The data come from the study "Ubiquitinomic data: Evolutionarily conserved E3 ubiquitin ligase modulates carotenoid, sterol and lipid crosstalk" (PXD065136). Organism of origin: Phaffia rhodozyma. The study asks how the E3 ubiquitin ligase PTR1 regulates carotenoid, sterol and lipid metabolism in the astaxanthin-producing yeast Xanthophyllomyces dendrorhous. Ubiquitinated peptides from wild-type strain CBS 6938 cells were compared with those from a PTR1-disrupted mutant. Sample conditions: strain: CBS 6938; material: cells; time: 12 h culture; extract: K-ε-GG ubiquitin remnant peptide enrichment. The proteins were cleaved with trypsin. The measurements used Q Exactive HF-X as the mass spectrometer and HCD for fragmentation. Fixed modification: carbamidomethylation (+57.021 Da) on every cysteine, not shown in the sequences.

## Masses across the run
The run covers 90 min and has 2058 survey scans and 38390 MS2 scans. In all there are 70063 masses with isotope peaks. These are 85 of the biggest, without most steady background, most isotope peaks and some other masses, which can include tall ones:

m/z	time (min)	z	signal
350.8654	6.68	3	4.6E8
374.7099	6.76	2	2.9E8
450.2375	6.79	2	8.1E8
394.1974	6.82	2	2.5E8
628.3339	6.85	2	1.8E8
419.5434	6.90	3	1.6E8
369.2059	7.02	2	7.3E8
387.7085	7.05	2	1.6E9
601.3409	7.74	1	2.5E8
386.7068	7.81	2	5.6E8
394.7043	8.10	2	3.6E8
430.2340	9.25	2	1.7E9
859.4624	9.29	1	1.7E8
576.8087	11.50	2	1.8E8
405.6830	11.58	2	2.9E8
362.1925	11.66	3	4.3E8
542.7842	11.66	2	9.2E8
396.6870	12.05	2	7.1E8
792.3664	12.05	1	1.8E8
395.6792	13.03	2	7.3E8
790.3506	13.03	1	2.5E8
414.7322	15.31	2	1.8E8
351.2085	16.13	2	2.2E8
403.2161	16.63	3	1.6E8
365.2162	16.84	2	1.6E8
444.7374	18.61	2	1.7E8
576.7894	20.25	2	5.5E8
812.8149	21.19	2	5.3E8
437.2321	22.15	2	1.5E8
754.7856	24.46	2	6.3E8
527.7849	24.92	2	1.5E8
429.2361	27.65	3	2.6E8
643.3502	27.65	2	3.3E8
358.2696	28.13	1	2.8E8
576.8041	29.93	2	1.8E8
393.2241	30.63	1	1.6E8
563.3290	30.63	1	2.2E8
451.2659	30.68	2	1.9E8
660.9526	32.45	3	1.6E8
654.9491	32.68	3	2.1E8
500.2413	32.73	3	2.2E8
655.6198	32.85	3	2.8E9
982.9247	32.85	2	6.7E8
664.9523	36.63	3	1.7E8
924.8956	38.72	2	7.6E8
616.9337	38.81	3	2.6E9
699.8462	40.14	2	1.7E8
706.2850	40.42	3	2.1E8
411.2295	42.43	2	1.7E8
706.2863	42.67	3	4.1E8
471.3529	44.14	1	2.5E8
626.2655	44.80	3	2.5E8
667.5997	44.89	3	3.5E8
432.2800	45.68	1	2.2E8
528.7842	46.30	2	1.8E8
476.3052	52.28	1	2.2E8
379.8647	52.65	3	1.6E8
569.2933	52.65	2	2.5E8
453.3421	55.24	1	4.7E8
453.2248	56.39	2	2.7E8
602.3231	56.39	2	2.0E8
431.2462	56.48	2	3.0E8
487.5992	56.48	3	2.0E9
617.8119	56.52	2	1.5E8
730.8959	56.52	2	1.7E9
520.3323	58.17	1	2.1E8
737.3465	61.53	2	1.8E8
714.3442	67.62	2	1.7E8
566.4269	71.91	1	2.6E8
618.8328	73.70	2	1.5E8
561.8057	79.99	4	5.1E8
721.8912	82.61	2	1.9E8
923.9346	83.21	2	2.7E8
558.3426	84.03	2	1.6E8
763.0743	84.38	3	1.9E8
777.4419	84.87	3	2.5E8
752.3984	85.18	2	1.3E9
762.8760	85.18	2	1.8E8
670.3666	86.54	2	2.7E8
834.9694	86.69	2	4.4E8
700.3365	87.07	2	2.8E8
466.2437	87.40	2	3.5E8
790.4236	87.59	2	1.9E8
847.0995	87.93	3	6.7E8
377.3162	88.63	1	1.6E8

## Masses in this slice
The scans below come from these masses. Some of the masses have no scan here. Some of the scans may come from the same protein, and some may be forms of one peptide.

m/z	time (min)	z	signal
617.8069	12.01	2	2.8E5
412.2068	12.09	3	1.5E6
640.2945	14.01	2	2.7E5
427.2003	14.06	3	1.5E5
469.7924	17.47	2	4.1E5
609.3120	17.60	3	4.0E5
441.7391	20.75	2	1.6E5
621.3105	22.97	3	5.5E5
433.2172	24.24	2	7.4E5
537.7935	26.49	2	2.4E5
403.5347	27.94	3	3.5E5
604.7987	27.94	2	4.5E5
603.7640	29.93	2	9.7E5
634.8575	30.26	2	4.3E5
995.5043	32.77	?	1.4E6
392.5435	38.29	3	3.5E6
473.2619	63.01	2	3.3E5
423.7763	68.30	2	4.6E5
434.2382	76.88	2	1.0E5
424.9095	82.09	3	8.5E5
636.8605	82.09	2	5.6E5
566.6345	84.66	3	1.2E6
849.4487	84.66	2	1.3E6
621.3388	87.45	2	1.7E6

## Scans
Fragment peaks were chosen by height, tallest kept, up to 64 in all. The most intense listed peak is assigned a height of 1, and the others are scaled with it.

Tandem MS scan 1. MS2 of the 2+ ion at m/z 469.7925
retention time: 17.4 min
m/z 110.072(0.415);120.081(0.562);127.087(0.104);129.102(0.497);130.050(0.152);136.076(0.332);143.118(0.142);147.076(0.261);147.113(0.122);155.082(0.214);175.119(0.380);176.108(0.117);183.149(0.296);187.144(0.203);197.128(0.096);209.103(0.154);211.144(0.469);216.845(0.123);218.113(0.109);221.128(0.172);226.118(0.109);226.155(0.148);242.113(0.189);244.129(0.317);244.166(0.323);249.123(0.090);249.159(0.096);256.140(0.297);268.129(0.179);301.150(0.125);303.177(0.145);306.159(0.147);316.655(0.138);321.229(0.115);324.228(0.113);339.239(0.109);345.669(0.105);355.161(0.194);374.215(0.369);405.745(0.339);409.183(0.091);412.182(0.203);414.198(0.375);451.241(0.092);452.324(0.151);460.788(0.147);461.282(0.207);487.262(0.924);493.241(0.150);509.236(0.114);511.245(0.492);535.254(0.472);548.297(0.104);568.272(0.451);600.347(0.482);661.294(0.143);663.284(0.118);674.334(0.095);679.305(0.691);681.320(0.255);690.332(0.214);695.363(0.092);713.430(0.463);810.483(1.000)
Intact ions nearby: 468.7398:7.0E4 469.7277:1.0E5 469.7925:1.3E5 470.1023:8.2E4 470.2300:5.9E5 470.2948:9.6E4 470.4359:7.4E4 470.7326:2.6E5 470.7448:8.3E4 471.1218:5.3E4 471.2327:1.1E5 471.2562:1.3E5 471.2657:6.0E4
What each peak is:
y1: 175.119
y4: 487.262
y5: 600.347
y6: 713.430
y7: 810.483
y7^2+: 405.745
b2: 226.155
b3: 339.239
b4: 452.324
b3-H2O: 321.229
parent-H2O^2+: 460.788
parent-NH3^2+: 461.282
int. PII: 324.228
Leading candidate: KPIIPQSR
Certainty: near certain
From: Ribosome biogenesis protein NOP53 (A0A0F7SPW4, Phaffia rhodozyma)

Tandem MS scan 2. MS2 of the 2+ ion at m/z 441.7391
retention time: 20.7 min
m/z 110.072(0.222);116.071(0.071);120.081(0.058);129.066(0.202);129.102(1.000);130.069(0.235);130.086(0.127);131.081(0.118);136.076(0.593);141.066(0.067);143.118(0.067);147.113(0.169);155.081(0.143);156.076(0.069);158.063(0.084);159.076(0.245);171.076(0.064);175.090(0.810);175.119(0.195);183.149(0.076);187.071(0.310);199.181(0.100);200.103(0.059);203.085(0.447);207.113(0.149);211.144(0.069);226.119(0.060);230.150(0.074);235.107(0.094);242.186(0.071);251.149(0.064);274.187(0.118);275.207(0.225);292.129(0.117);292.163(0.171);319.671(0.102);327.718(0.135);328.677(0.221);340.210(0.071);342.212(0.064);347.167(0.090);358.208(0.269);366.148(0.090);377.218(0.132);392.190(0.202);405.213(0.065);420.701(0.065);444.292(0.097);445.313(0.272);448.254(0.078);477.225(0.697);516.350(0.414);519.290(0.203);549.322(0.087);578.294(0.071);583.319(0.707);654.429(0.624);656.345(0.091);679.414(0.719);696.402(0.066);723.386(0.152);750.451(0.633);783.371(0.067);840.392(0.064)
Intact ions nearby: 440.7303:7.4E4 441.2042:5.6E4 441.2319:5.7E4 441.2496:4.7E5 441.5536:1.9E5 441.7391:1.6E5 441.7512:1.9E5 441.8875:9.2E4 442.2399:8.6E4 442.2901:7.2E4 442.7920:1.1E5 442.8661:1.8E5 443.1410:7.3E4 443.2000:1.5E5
What each peak is:
y1: 147.113
y4: 358.208
y6: 583.319
y6^2+: 292.163
y7: 696.402
b2: 187.071
y1-H2O: 129.102
y1-NH3: 130.086
a2: 159.076
Leading candidate: GEIPQGPGK
Certainty: near certain
From: 60s ribosomal protein l23 (A0A0F7SEF3, Phaffia rhodozyma)
Looks chimeric with: MAYAGLKK (2+), giving b2 203.085, y2 275.207, b3 366.148, y4 445.313, y5 516.350, y6 679.414, y7 750.451

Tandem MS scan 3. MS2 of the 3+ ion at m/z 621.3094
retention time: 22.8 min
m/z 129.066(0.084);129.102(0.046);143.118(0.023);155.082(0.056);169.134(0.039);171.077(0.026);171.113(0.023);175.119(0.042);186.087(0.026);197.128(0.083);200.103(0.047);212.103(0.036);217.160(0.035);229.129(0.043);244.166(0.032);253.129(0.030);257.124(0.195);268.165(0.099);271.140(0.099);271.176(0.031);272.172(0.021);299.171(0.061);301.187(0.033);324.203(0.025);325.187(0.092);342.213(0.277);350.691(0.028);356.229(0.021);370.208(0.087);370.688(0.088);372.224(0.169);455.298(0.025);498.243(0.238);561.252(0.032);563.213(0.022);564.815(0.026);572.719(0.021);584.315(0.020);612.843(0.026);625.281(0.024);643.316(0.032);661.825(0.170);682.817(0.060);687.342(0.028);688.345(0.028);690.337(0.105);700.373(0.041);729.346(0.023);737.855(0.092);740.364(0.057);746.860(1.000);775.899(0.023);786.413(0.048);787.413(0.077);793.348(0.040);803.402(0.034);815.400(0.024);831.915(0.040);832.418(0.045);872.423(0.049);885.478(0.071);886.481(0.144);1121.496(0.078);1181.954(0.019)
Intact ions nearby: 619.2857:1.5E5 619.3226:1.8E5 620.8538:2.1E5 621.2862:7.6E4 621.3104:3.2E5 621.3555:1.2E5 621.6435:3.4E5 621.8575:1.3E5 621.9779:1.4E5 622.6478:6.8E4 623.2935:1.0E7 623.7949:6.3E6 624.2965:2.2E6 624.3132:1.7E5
What each peak is: -
Leading candidate: no peptide assigned

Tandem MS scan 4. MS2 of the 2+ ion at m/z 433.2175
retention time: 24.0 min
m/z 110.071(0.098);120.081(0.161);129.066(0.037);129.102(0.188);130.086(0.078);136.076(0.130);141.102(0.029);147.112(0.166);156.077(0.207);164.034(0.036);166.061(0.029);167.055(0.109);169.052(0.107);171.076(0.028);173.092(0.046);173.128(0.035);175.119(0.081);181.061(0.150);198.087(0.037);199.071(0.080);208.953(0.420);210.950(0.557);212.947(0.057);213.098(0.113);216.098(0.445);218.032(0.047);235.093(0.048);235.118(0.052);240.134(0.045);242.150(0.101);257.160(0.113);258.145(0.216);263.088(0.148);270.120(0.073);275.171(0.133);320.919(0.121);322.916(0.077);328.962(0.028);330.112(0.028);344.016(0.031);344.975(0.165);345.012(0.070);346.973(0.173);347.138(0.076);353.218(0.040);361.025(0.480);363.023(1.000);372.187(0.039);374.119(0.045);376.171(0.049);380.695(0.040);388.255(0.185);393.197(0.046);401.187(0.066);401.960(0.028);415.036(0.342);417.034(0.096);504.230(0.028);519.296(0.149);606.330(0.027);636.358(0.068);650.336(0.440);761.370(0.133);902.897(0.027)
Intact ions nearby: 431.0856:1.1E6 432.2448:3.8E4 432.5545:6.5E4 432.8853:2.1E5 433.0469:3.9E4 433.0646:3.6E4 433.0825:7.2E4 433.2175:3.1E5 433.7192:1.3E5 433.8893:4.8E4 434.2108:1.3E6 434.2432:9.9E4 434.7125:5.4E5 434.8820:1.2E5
What each peak is:
y1: 147.112
y2: 275.171
y3: 388.255
y4: 519.296
y5: 650.336
b2: 216.098
b3: 347.138
y1-H2O: 129.102
y1-NH3: 130.086
y2-H2O: 257.160
y2-NH3: 258.145
y6-NH3: 761.370
b2-H2O: 198.087
b2-NH3: 199.071
b3-NH3: 330.112
int. MML: 376.171
int. QMML: 504.230
Leading candidate: SQMMLQK
Certainty: near certain
From: Ribosome biogenesis protein NOP53 (A0A0F7SPW4, Phaffia rhodozyma)

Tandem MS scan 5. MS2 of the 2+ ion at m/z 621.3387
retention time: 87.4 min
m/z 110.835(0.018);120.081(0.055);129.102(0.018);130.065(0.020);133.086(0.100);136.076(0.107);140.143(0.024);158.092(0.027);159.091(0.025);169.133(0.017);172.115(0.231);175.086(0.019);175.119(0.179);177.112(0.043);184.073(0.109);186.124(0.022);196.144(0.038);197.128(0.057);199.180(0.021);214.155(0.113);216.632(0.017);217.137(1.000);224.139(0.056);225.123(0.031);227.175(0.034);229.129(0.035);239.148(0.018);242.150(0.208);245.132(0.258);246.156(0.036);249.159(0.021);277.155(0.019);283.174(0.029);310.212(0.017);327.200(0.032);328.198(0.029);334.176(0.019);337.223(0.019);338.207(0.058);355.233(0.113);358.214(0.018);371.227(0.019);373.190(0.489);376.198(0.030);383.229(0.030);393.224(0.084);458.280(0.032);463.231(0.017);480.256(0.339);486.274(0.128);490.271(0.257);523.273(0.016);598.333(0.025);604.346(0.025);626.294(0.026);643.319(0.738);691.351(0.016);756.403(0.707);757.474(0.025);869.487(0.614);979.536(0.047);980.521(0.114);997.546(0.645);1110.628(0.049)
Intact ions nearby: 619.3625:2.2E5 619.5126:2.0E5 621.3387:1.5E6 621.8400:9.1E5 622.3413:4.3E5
What each peak is:
y1: 175.119
y2: 246.156
y3: 393.224
y4: 480.256
y5: 643.319
y6: 756.403
y7: 869.487
y8: 997.546
y9: 1110.628
b2: 245.132
b3: 373.190
b4: 486.274
y1-NH3: 158.092
y2-NH3: 229.129
y3-NH3: 376.198
y4-NH3: 463.231
y5-NH3: 626.294
y8-H2O: 979.536
y8-NH3: 980.521
y8-H2O^2+: 490.271
a2: 217.137
a4: 458.280
int. LL-CO: 199.180
int. IQ-CO: 214.155
int. LL: 227.175
int. IQ: 242.150
int. LY-CO: 249.159
int. LY: 277.155
int. IQL: 355.233
Imm-F: 120.081
Imm-Y: 136.076
Leading candidate: MIQLLYSFAR
Certainty: near certain
From: Peroxisomal membrane protein MPV17 and related proteins (A0A0F7SF46, Phaffia rhodozyma)

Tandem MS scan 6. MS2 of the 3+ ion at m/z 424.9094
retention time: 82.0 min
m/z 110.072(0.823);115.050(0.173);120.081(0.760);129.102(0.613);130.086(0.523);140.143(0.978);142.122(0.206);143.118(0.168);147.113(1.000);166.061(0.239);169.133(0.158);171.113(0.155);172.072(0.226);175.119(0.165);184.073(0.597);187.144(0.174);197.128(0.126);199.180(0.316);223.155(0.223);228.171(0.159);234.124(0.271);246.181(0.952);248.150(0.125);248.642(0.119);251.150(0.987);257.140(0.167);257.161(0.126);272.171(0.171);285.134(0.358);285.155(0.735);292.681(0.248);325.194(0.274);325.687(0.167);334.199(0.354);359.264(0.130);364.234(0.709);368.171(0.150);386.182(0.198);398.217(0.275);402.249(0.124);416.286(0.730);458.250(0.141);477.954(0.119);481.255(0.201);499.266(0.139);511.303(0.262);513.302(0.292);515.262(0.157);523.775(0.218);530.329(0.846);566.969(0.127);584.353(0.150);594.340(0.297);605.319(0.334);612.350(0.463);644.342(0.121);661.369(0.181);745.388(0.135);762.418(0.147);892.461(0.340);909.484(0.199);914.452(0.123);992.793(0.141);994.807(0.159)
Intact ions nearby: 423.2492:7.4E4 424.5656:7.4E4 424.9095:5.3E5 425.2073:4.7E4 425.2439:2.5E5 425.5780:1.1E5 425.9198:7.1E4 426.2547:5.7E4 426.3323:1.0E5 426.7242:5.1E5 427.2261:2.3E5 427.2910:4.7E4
What each peak is:
y1: 147.113
y2: 246.181
y3: 359.264
y4: 416.286
y5: 530.329
y6: 661.369
y7: 762.418
y8: 909.484
y9^2+: 523.775
b3: 364.234
b4: 511.303
b5: 612.350
b8: 914.452
y1-H2O: 129.102
y1-NH3: 130.086
y2-H2O: 228.171
y5-NH3: 513.302
y6-NH3: 644.342
y7-NH3: 745.388
y8-NH3: 892.461
y9-NH3^2+: 515.262
b5-H2O: 594.340
a2: 199.180
a5: 584.353
int. GL-CO: 143.118
int. GL: 171.113
int. NG: 172.072
int. LH-CO: 223.155
int. LH: 251.150
int. HF-CO: 257.140
int. HF: 285.134
int. NGL: 285.155
int. HFT-H2O: 368.171
int. HFT: 386.182
int. LHF: 398.217
int. LHFT: 499.266
Imm-H: 110.072
Imm-F: 120.081
Leading candidate: LLHFTMNGLVK
Certainty: near certain
From: Nuclear export receptor crm1 (A0A0F7SET8, Phaffia rhodozyma)

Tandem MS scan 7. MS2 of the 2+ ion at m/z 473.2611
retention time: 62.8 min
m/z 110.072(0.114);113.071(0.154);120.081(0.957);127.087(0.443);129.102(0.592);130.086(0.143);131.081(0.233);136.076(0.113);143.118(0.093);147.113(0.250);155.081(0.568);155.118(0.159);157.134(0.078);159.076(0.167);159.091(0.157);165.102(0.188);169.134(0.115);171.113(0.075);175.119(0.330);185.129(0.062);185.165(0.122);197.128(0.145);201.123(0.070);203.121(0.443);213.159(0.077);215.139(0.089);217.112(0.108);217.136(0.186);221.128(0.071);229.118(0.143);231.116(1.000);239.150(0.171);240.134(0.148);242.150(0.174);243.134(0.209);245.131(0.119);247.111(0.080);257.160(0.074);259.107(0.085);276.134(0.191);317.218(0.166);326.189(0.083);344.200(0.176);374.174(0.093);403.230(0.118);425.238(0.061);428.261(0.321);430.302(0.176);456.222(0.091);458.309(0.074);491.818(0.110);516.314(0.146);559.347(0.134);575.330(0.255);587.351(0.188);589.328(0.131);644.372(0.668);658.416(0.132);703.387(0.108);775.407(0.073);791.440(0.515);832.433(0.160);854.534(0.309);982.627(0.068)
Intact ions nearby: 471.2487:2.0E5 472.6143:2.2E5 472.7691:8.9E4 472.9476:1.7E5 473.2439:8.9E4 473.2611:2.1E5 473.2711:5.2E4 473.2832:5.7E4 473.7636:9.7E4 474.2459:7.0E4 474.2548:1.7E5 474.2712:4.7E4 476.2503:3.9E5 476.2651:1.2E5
What each peak is:
y1: 175.119
y3: 403.230
y4: 516.314
y5: 587.351
y6: 644.372
y7: 791.440
b2: 155.081
a2: 127.087
int. GAL: 242.150
int. FGA: 276.134
Imm-F: 120.081
Leading candidate: GPFGALVER
Certainty: near certain
From: Ribosome biogenesis protein NOP53 (A0A0F7SPW4, Phaffia rhodozyma)

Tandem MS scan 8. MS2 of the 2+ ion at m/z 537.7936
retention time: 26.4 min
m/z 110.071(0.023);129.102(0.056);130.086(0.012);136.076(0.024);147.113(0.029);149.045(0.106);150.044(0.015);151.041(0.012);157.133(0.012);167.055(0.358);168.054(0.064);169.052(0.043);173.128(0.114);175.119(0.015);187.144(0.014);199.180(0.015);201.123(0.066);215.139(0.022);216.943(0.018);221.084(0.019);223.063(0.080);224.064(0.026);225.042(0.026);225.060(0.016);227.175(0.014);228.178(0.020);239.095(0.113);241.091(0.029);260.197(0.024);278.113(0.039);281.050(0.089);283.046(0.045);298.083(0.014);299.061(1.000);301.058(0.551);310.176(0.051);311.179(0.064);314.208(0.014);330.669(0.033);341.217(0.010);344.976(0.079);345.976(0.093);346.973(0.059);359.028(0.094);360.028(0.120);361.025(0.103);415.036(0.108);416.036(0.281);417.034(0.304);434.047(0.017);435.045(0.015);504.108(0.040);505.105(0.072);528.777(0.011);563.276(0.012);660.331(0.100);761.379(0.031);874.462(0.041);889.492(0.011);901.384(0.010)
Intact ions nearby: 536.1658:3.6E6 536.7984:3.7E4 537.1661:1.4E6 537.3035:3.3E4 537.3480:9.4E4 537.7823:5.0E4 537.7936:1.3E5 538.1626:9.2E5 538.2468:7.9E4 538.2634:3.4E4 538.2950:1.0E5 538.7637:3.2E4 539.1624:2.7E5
What each peak is:
y1: 147.113
y6: 563.276
y7: 660.331
y7^2+: 330.669
y8: 761.379
y9: 874.462
b2: 201.123
b3: 314.208
y1-H2O: 129.102
y1-NH3: 130.086
a2: 173.128
Leading candidate: SILTPSNSGAK
Certainty: very likely
From: Peroxisomal membrane protein MPV17 and related proteins (A0A0F7SF46, Phaffia rhodozyma)

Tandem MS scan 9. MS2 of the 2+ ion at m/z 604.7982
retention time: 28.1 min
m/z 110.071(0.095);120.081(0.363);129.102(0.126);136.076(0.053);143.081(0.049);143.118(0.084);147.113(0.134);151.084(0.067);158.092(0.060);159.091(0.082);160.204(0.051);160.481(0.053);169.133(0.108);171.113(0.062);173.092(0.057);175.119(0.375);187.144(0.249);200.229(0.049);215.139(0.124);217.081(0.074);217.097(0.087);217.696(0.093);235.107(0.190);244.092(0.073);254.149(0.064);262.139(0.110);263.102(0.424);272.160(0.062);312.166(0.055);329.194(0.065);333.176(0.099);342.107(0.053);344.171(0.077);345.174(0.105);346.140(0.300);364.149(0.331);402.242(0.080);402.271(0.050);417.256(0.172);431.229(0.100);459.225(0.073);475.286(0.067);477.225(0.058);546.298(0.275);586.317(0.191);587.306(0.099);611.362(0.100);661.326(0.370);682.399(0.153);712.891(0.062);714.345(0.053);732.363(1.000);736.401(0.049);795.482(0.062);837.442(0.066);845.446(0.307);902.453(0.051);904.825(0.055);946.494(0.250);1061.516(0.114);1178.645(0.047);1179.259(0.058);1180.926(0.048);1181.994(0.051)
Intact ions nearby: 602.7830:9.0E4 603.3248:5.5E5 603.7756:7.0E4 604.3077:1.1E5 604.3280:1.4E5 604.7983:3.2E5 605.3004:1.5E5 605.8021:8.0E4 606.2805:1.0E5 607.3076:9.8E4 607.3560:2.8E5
What each peak is:
y1: 175.119
y2: 417.256
y3: 546.298
y4: 661.326
y5: 732.363
y6: 845.446
y7: 946.494
y8: 1061.516
b2: 263.102
b3: 364.149
y1-NH3: 158.092
y5-H2O: 714.345
b3-H2O: 346.140
b4-H2O: 459.225
a2: 235.107
int. TI-CO: 187.144
int. TI: 215.139
int. DT: 217.081
Imm-F: 120.081
Leading candidate: FDTIADEK(gg)R
Certainty: near certain
From: Calcium-transporting atpase 3 (A0A0F7SG58, Phaffia rhodozyma)

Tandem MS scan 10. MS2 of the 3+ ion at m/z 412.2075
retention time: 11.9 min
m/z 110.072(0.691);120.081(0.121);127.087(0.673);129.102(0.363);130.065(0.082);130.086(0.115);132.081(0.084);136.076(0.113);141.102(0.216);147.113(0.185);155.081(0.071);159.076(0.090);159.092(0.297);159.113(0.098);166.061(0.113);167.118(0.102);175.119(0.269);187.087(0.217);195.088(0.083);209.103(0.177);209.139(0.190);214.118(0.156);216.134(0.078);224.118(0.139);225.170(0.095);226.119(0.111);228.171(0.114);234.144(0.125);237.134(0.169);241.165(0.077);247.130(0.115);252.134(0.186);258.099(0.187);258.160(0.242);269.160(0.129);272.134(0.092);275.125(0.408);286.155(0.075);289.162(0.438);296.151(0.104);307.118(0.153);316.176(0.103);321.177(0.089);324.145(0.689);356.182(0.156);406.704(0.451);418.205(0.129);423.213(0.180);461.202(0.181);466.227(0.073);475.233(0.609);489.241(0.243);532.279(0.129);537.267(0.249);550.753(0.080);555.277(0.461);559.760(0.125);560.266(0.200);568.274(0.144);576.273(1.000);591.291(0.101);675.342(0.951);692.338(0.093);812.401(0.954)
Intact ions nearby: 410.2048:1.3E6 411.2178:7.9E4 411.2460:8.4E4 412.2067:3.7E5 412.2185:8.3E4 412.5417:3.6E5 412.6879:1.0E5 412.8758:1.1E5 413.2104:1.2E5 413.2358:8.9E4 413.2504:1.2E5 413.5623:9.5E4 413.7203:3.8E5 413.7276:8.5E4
What each peak is:
y1: 175.119
y2: 289.162
y3: 418.205
y4: 489.241
y5: 576.273
y6: 675.342
y7: 812.401
y7^2+: 406.704
y8^2+: 475.233
y9^2+: 568.274
b2: 286.155
b3: 423.213
y2-NH3: 272.134
y8-H2O^2+: 466.227
y9-NH3^2+: 559.760
a2: 258.160
int. SA: 159.076
int. HV-CO: 209.139
int. HV: 237.134
int. HH-CO: 247.130
int. HH: 275.125
int. WH-CO: 296.151
int. WH: 324.145
int. WHH: 461.202
Imm-H: 110.072
Imm-W: 159.092
Leading candidate: VWHHVSAENR
Certainty: near certain
From: 60s ribosomal protein l23 (A0A0F7SEF3, Phaffia rhodozyma)

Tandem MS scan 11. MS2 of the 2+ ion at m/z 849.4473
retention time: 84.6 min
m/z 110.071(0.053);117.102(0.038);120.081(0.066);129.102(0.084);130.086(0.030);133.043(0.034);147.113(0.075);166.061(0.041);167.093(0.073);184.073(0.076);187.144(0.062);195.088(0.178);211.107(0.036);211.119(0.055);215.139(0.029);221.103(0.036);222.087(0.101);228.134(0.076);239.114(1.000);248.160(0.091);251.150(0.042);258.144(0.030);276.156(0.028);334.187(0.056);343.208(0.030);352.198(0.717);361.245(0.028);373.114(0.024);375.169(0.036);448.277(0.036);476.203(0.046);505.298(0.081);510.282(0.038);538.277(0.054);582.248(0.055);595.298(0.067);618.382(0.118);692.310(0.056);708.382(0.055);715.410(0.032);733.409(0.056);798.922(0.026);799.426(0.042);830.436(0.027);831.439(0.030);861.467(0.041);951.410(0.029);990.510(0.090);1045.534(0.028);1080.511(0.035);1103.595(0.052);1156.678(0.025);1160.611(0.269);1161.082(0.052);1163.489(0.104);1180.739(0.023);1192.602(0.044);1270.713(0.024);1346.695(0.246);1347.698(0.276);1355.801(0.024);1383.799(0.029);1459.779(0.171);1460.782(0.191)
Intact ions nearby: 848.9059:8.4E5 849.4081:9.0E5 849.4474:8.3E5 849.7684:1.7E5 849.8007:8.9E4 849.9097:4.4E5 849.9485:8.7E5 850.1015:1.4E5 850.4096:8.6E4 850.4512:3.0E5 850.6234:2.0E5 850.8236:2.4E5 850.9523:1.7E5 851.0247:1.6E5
What each peak is:
y1: 147.113
y2: 248.160
y3: 361.245
y4: 448.277
y5: 505.298
y6: 618.382
y7: 733.409
y8: 861.467
y9: 990.510
y10: 1103.595
y11: 1160.611
y12: 1346.695
y13: 1459.779
y14^2+: 798.922
b2: 239.114
b3: 352.198
b4: 538.277
b5: 595.298
b6: 708.382
b9: 1080.511
y1-H2O: 129.102
y1-NH3: 130.086
b2-H2O: 221.103
b3-H2O: 334.187
a2: 211.119
a4: 510.282
int. LT-CO: 187.144
int. LT: 215.139
int. HL: 251.150
int. LGS: 258.144
Imm-H: 110.071
y14^2+ isotope: 799.426
y12 isotope: 1347.698
y13 isotope: 1460.782
Leading candidate: THLWGIEQDLGSLTK
Certainty: near certain
From: Uncharacterized protein (A0A0F7SS03, Phaffia rhodozyma)
Looks chimeric with: VQSLLERPVTFLPDCVGEETEK (3+), giving b2 228.134, y2 276.156, y6 692.310, y8 951.410, y10 1163.489, b11 1270.713, b12 1383.799

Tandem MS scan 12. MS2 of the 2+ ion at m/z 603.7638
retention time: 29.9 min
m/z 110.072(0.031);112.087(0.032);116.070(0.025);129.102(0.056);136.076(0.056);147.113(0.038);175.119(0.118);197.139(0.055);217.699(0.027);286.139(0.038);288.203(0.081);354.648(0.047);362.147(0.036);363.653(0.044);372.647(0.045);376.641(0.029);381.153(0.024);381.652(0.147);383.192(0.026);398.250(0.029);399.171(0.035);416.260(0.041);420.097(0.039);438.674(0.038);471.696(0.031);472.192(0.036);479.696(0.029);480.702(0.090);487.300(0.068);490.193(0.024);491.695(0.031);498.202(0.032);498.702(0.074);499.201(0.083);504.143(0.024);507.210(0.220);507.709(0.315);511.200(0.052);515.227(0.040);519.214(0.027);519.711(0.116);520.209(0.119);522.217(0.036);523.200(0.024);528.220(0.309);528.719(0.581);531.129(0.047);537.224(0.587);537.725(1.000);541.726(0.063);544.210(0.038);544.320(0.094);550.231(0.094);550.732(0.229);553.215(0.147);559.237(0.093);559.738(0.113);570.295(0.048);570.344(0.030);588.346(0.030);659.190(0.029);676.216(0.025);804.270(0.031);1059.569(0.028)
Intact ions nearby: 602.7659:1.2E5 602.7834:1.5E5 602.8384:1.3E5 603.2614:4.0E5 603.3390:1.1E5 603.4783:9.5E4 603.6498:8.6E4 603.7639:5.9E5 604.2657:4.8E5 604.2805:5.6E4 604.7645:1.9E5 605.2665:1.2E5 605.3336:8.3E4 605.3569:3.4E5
What each peak is: -
Leading candidate: none found

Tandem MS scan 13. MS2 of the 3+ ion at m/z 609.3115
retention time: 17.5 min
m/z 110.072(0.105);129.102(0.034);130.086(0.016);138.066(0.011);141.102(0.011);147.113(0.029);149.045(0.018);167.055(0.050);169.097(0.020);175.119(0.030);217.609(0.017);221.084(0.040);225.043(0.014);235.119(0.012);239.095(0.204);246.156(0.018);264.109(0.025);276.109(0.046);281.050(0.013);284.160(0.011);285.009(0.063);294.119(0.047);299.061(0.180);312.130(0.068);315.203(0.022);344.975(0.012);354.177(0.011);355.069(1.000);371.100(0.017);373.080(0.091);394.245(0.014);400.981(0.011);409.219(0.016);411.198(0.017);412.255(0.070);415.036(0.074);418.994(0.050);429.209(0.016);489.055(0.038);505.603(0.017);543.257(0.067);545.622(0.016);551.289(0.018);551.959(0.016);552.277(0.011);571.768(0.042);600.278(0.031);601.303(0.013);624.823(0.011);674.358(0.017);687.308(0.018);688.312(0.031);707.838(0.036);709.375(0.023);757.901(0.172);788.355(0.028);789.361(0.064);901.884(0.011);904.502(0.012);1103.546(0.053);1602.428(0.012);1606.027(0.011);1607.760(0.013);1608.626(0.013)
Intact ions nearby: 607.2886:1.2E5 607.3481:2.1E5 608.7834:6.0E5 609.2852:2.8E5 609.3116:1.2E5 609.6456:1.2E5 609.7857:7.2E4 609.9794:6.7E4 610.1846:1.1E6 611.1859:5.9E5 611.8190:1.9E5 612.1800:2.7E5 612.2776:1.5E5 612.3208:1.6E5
What each peak is:
y1: 147.113
y3: 315.203
y4: 412.255
y14^2+: 709.375
y15^2+: 757.901
y15^3+: 505.603
y16^3+: 551.289
b3: 312.130
b14^2+: 707.838
y1-H2O: 129.102
y1-NH3: 130.086
y4-H2O: 394.245
b3-H2O: 294.119
Imm-H: 110.072
Leading candidate: SSHPAVYSRPSSSAPPAK
Certainty: very likely
From: Ribosome biogenesis protein NOP53 (A0A0F7SPW4, Phaffia rhodozyma)

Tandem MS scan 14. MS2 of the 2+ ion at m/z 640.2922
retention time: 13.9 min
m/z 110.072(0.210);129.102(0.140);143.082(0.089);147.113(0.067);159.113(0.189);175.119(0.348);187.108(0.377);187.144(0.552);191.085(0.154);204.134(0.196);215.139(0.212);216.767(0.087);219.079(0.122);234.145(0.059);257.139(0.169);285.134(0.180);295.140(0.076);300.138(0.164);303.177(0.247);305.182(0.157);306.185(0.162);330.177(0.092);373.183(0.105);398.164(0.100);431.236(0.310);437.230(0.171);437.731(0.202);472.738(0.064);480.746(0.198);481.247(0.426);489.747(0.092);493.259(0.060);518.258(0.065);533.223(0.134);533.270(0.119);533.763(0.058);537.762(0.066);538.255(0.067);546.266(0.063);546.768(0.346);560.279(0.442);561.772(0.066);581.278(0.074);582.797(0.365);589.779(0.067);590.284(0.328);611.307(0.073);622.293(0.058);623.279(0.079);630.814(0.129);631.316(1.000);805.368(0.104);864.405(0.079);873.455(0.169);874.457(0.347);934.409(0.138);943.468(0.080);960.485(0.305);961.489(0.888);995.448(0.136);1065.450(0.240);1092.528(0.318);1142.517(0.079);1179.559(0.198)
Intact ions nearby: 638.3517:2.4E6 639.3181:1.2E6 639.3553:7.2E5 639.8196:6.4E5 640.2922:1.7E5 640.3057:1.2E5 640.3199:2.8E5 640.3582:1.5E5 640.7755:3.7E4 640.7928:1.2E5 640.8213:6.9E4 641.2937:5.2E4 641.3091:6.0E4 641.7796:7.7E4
What each peak is:
y1: 147.113
y2: 204.134
y8: 805.368
y9: 934.409
y10: 1065.450
b2: 215.139
y1-H2O: 129.102
y2-NH3: 187.108
a2: 187.144
Leading candidate: TIMEADKDGDGK
Certainty: very likely
From: Calcineurin subunit B (A0A0F7SM33, Phaffia rhodozyma)
Looks chimeric with: HFMAGQDASTSK (2+), giving y2 234.145, b2 285.134, y5 493.259, y9 864.405, y10 995.448, y11 1142.517

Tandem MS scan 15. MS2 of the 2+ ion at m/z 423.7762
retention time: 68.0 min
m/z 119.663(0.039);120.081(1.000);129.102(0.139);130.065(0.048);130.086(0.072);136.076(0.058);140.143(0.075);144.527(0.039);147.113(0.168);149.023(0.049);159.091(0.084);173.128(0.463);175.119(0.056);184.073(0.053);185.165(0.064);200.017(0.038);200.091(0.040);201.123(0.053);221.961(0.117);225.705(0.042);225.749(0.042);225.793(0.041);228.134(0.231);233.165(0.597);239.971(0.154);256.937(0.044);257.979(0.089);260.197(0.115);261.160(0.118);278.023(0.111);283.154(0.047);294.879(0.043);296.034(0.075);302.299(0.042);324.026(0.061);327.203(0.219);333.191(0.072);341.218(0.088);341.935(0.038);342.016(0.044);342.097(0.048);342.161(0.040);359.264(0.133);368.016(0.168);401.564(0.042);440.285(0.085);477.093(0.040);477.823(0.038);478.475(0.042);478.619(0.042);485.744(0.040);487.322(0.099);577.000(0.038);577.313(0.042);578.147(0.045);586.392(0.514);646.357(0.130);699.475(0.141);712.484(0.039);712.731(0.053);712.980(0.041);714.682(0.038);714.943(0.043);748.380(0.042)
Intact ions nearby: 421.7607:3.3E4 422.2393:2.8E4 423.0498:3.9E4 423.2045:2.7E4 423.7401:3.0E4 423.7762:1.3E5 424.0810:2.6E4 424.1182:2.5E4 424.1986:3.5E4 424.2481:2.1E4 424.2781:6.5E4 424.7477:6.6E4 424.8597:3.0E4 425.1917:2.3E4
What each peak is:
y1: 147.113
y2: 260.197
y3: 359.264
y4: 487.322
y5: 586.392
y6: 699.475
b2: 261.160
y1-H2O: 129.102
y1-NH3: 130.086
a2: 233.165
int. VQ: 228.134
int. VQV: 327.203
int. LVQ: 341.218
int. LVQV: 440.285
Imm-F: 120.081
Leading candidate: FLVQVIK
Certainty: near certain
From: Nuclear export receptor crm1 (A0A0F7SET8, Phaffia rhodozyma)

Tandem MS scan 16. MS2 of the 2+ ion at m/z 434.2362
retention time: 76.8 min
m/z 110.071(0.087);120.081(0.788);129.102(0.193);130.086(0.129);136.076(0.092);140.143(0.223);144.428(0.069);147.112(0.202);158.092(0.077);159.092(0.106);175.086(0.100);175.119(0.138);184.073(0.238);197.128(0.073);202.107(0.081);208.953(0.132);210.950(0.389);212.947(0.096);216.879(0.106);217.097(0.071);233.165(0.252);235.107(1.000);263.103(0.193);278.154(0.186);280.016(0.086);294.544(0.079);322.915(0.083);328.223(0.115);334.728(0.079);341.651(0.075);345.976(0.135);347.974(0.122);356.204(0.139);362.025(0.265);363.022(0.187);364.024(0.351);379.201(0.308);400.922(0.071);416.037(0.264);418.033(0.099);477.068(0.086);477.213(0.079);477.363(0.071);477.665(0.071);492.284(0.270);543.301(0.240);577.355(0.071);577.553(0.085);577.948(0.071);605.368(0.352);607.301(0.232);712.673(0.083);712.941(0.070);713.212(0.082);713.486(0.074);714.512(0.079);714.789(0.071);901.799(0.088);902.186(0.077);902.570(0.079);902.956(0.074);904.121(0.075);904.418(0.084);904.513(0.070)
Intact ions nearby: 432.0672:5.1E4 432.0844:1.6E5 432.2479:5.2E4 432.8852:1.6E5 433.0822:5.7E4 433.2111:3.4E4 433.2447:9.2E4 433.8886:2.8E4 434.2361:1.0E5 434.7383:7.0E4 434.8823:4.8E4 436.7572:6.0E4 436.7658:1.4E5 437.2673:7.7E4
What each peak is:
y1: 147.112
y2: 278.154
y3: 379.201
y4: 492.284
y5: 605.368
b2: 263.103
y1-H2O: 129.102
y1-NH3: 130.086
a2: 235.107
int. LIT: 328.223
Imm-F: 120.081
Leading candidate: DFLITMK
Certainty: near certain
From: Nuclear export receptor crm1 (A0A0F7SET8, Phaffia rhodozyma)

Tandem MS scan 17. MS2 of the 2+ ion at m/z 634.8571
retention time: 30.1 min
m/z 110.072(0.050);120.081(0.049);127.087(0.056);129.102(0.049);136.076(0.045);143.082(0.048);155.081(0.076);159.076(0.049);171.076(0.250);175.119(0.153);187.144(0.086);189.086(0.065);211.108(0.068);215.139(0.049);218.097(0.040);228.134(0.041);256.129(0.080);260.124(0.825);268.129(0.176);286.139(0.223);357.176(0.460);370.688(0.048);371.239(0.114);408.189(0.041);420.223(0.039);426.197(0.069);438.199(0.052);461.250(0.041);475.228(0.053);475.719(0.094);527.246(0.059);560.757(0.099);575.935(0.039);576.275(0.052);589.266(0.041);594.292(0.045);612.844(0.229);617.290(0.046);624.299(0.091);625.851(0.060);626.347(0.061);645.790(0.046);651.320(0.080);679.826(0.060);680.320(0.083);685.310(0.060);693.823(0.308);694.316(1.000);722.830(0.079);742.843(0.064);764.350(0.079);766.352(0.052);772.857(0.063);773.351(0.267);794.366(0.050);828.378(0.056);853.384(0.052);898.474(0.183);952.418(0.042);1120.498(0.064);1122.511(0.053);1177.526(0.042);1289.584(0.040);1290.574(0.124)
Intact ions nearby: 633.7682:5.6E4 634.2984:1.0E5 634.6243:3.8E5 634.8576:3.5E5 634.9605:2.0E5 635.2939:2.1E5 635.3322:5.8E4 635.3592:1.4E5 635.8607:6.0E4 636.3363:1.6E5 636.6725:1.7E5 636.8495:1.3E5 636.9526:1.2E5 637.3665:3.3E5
What each peak is:
y1: 175.119
y4: 420.223
y9: 898.474
b2: 215.139
b3: 371.239
a2: 187.144
parent-H2O^2+: 625.851
parent-NH3^2+: 626.347
Leading candidate: TIRPGNLPGSTR
Certainty: toss-up
From: K-dependent Na: Ca2 antiporter (A0A0F7SVL1, Phaffia rhodozyma), if the peptide is right

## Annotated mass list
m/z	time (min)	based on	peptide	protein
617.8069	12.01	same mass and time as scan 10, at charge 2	VWHHVSAENR	60s ribosomal protein l23 (A0A0F7SEF3)
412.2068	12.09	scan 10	VWHHVSAENR	60s ribosomal protein l23 (A0A0F7SEF3)
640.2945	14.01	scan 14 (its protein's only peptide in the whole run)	TIMEADKDGDGK	Calcineurin subunit B (A0A0F7SM33) (rests on one peptide)
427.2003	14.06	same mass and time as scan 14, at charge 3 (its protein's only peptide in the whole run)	TIMEADKDGDGK	Calcineurin subunit B (A0A0F7SM33) (rests on one peptide)
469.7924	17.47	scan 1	KPIIPQSR	Ribosome biogenesis protein NOP53 (A0A0F7SPW4)
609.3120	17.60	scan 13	SSHPAVYSRPSSSAPPAK	Ribosome biogenesis protein NOP53 (A0A0F7SPW4)
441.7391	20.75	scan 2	GEIPQGPGK	60s ribosomal protein l23 (A0A0F7SEF3)
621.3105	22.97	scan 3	unassigned	-
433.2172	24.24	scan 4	SQMMLQK	Ribosome biogenesis protein NOP53 (A0A0F7SPW4)
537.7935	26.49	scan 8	SILTPSNSGAK	Peroxisomal membrane protein MPV17 and related proteins (A0A0F7SF46)
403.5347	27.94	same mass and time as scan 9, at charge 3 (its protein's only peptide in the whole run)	FDTIADEK(gg)R	Calcium-transporting atpase 3 (A0A0F7SG58) (rests on one peptide)
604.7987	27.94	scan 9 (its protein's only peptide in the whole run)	FDTIADEK(gg)R	Calcium-transporting atpase 3 (A0A0F7SG58) (rests on one peptide)
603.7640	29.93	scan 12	unassigned	-
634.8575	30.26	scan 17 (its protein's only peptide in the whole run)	TIRPGNLPGSTR (uncertain)	K-dependent Na: Ca2 antiporter (A0A0F7SVL1), if the peptide is right (rests on one peptide)
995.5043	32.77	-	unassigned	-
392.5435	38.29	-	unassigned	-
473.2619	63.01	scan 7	GPFGALVER	Ribosome biogenesis protein NOP53 (A0A0F7SPW4)
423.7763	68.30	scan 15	FLVQVIK	Nuclear export receptor crm1 (A0A0F7SET8)
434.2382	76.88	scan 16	DFLITMK	Nuclear export receptor crm1 (A0A0F7SET8)
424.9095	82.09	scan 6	LLHFTMNGLVK	Nuclear export receptor crm1 (A0A0F7SET8)
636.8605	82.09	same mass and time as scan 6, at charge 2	LLHFTMNGLVK	Nuclear export receptor crm1 (A0A0F7SET8)
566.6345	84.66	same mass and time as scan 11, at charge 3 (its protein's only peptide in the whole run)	THLWGIEQDLGSLTK	Uncharacterized protein (A0A0F7SS03) (rests on one peptide)
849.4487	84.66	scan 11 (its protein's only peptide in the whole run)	THLWGIEQDLGSLTK	Uncharacterized protein (A0A0F7SS03) (rests on one peptide)
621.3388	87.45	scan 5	MIQLLYSFAR	Peroxisomal membrane protein MPV17 and related proteins (A0A0F7SF46)

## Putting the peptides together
- Scans 1, 4, 7 and 13: 4 peptides of Ribosome biogenesis protein NOP53 (A0A0F7SPW4, Phaffia rhodozyma). These scans cover residues 90-107, 128-136, 348-354 and 421-428 of its 447 residues.
- Scans 2 and 10: 2 peptides of 60s ribosomal protein l23 (A0A0F7SEF3, Phaffia rhodozyma). These scans cover residues 15-24 and 153-161 of its 175 residues.
- Scans 5 and 8: 2 peptides of Peroxisomal membrane protein MPV17 and related proteins (A0A0F7SF46, Phaffia rhodozyma). These scans cover residues 1-10 and 97-107 of its 230 residues.
- Scans 6, 15 and 16: 3 peptides of Nuclear export receptor crm1 (A0A0F7SET8, Phaffia rhodozyma). These scans cover residues 516-522, 951-961 and 1024-1030 of its 1078 residues.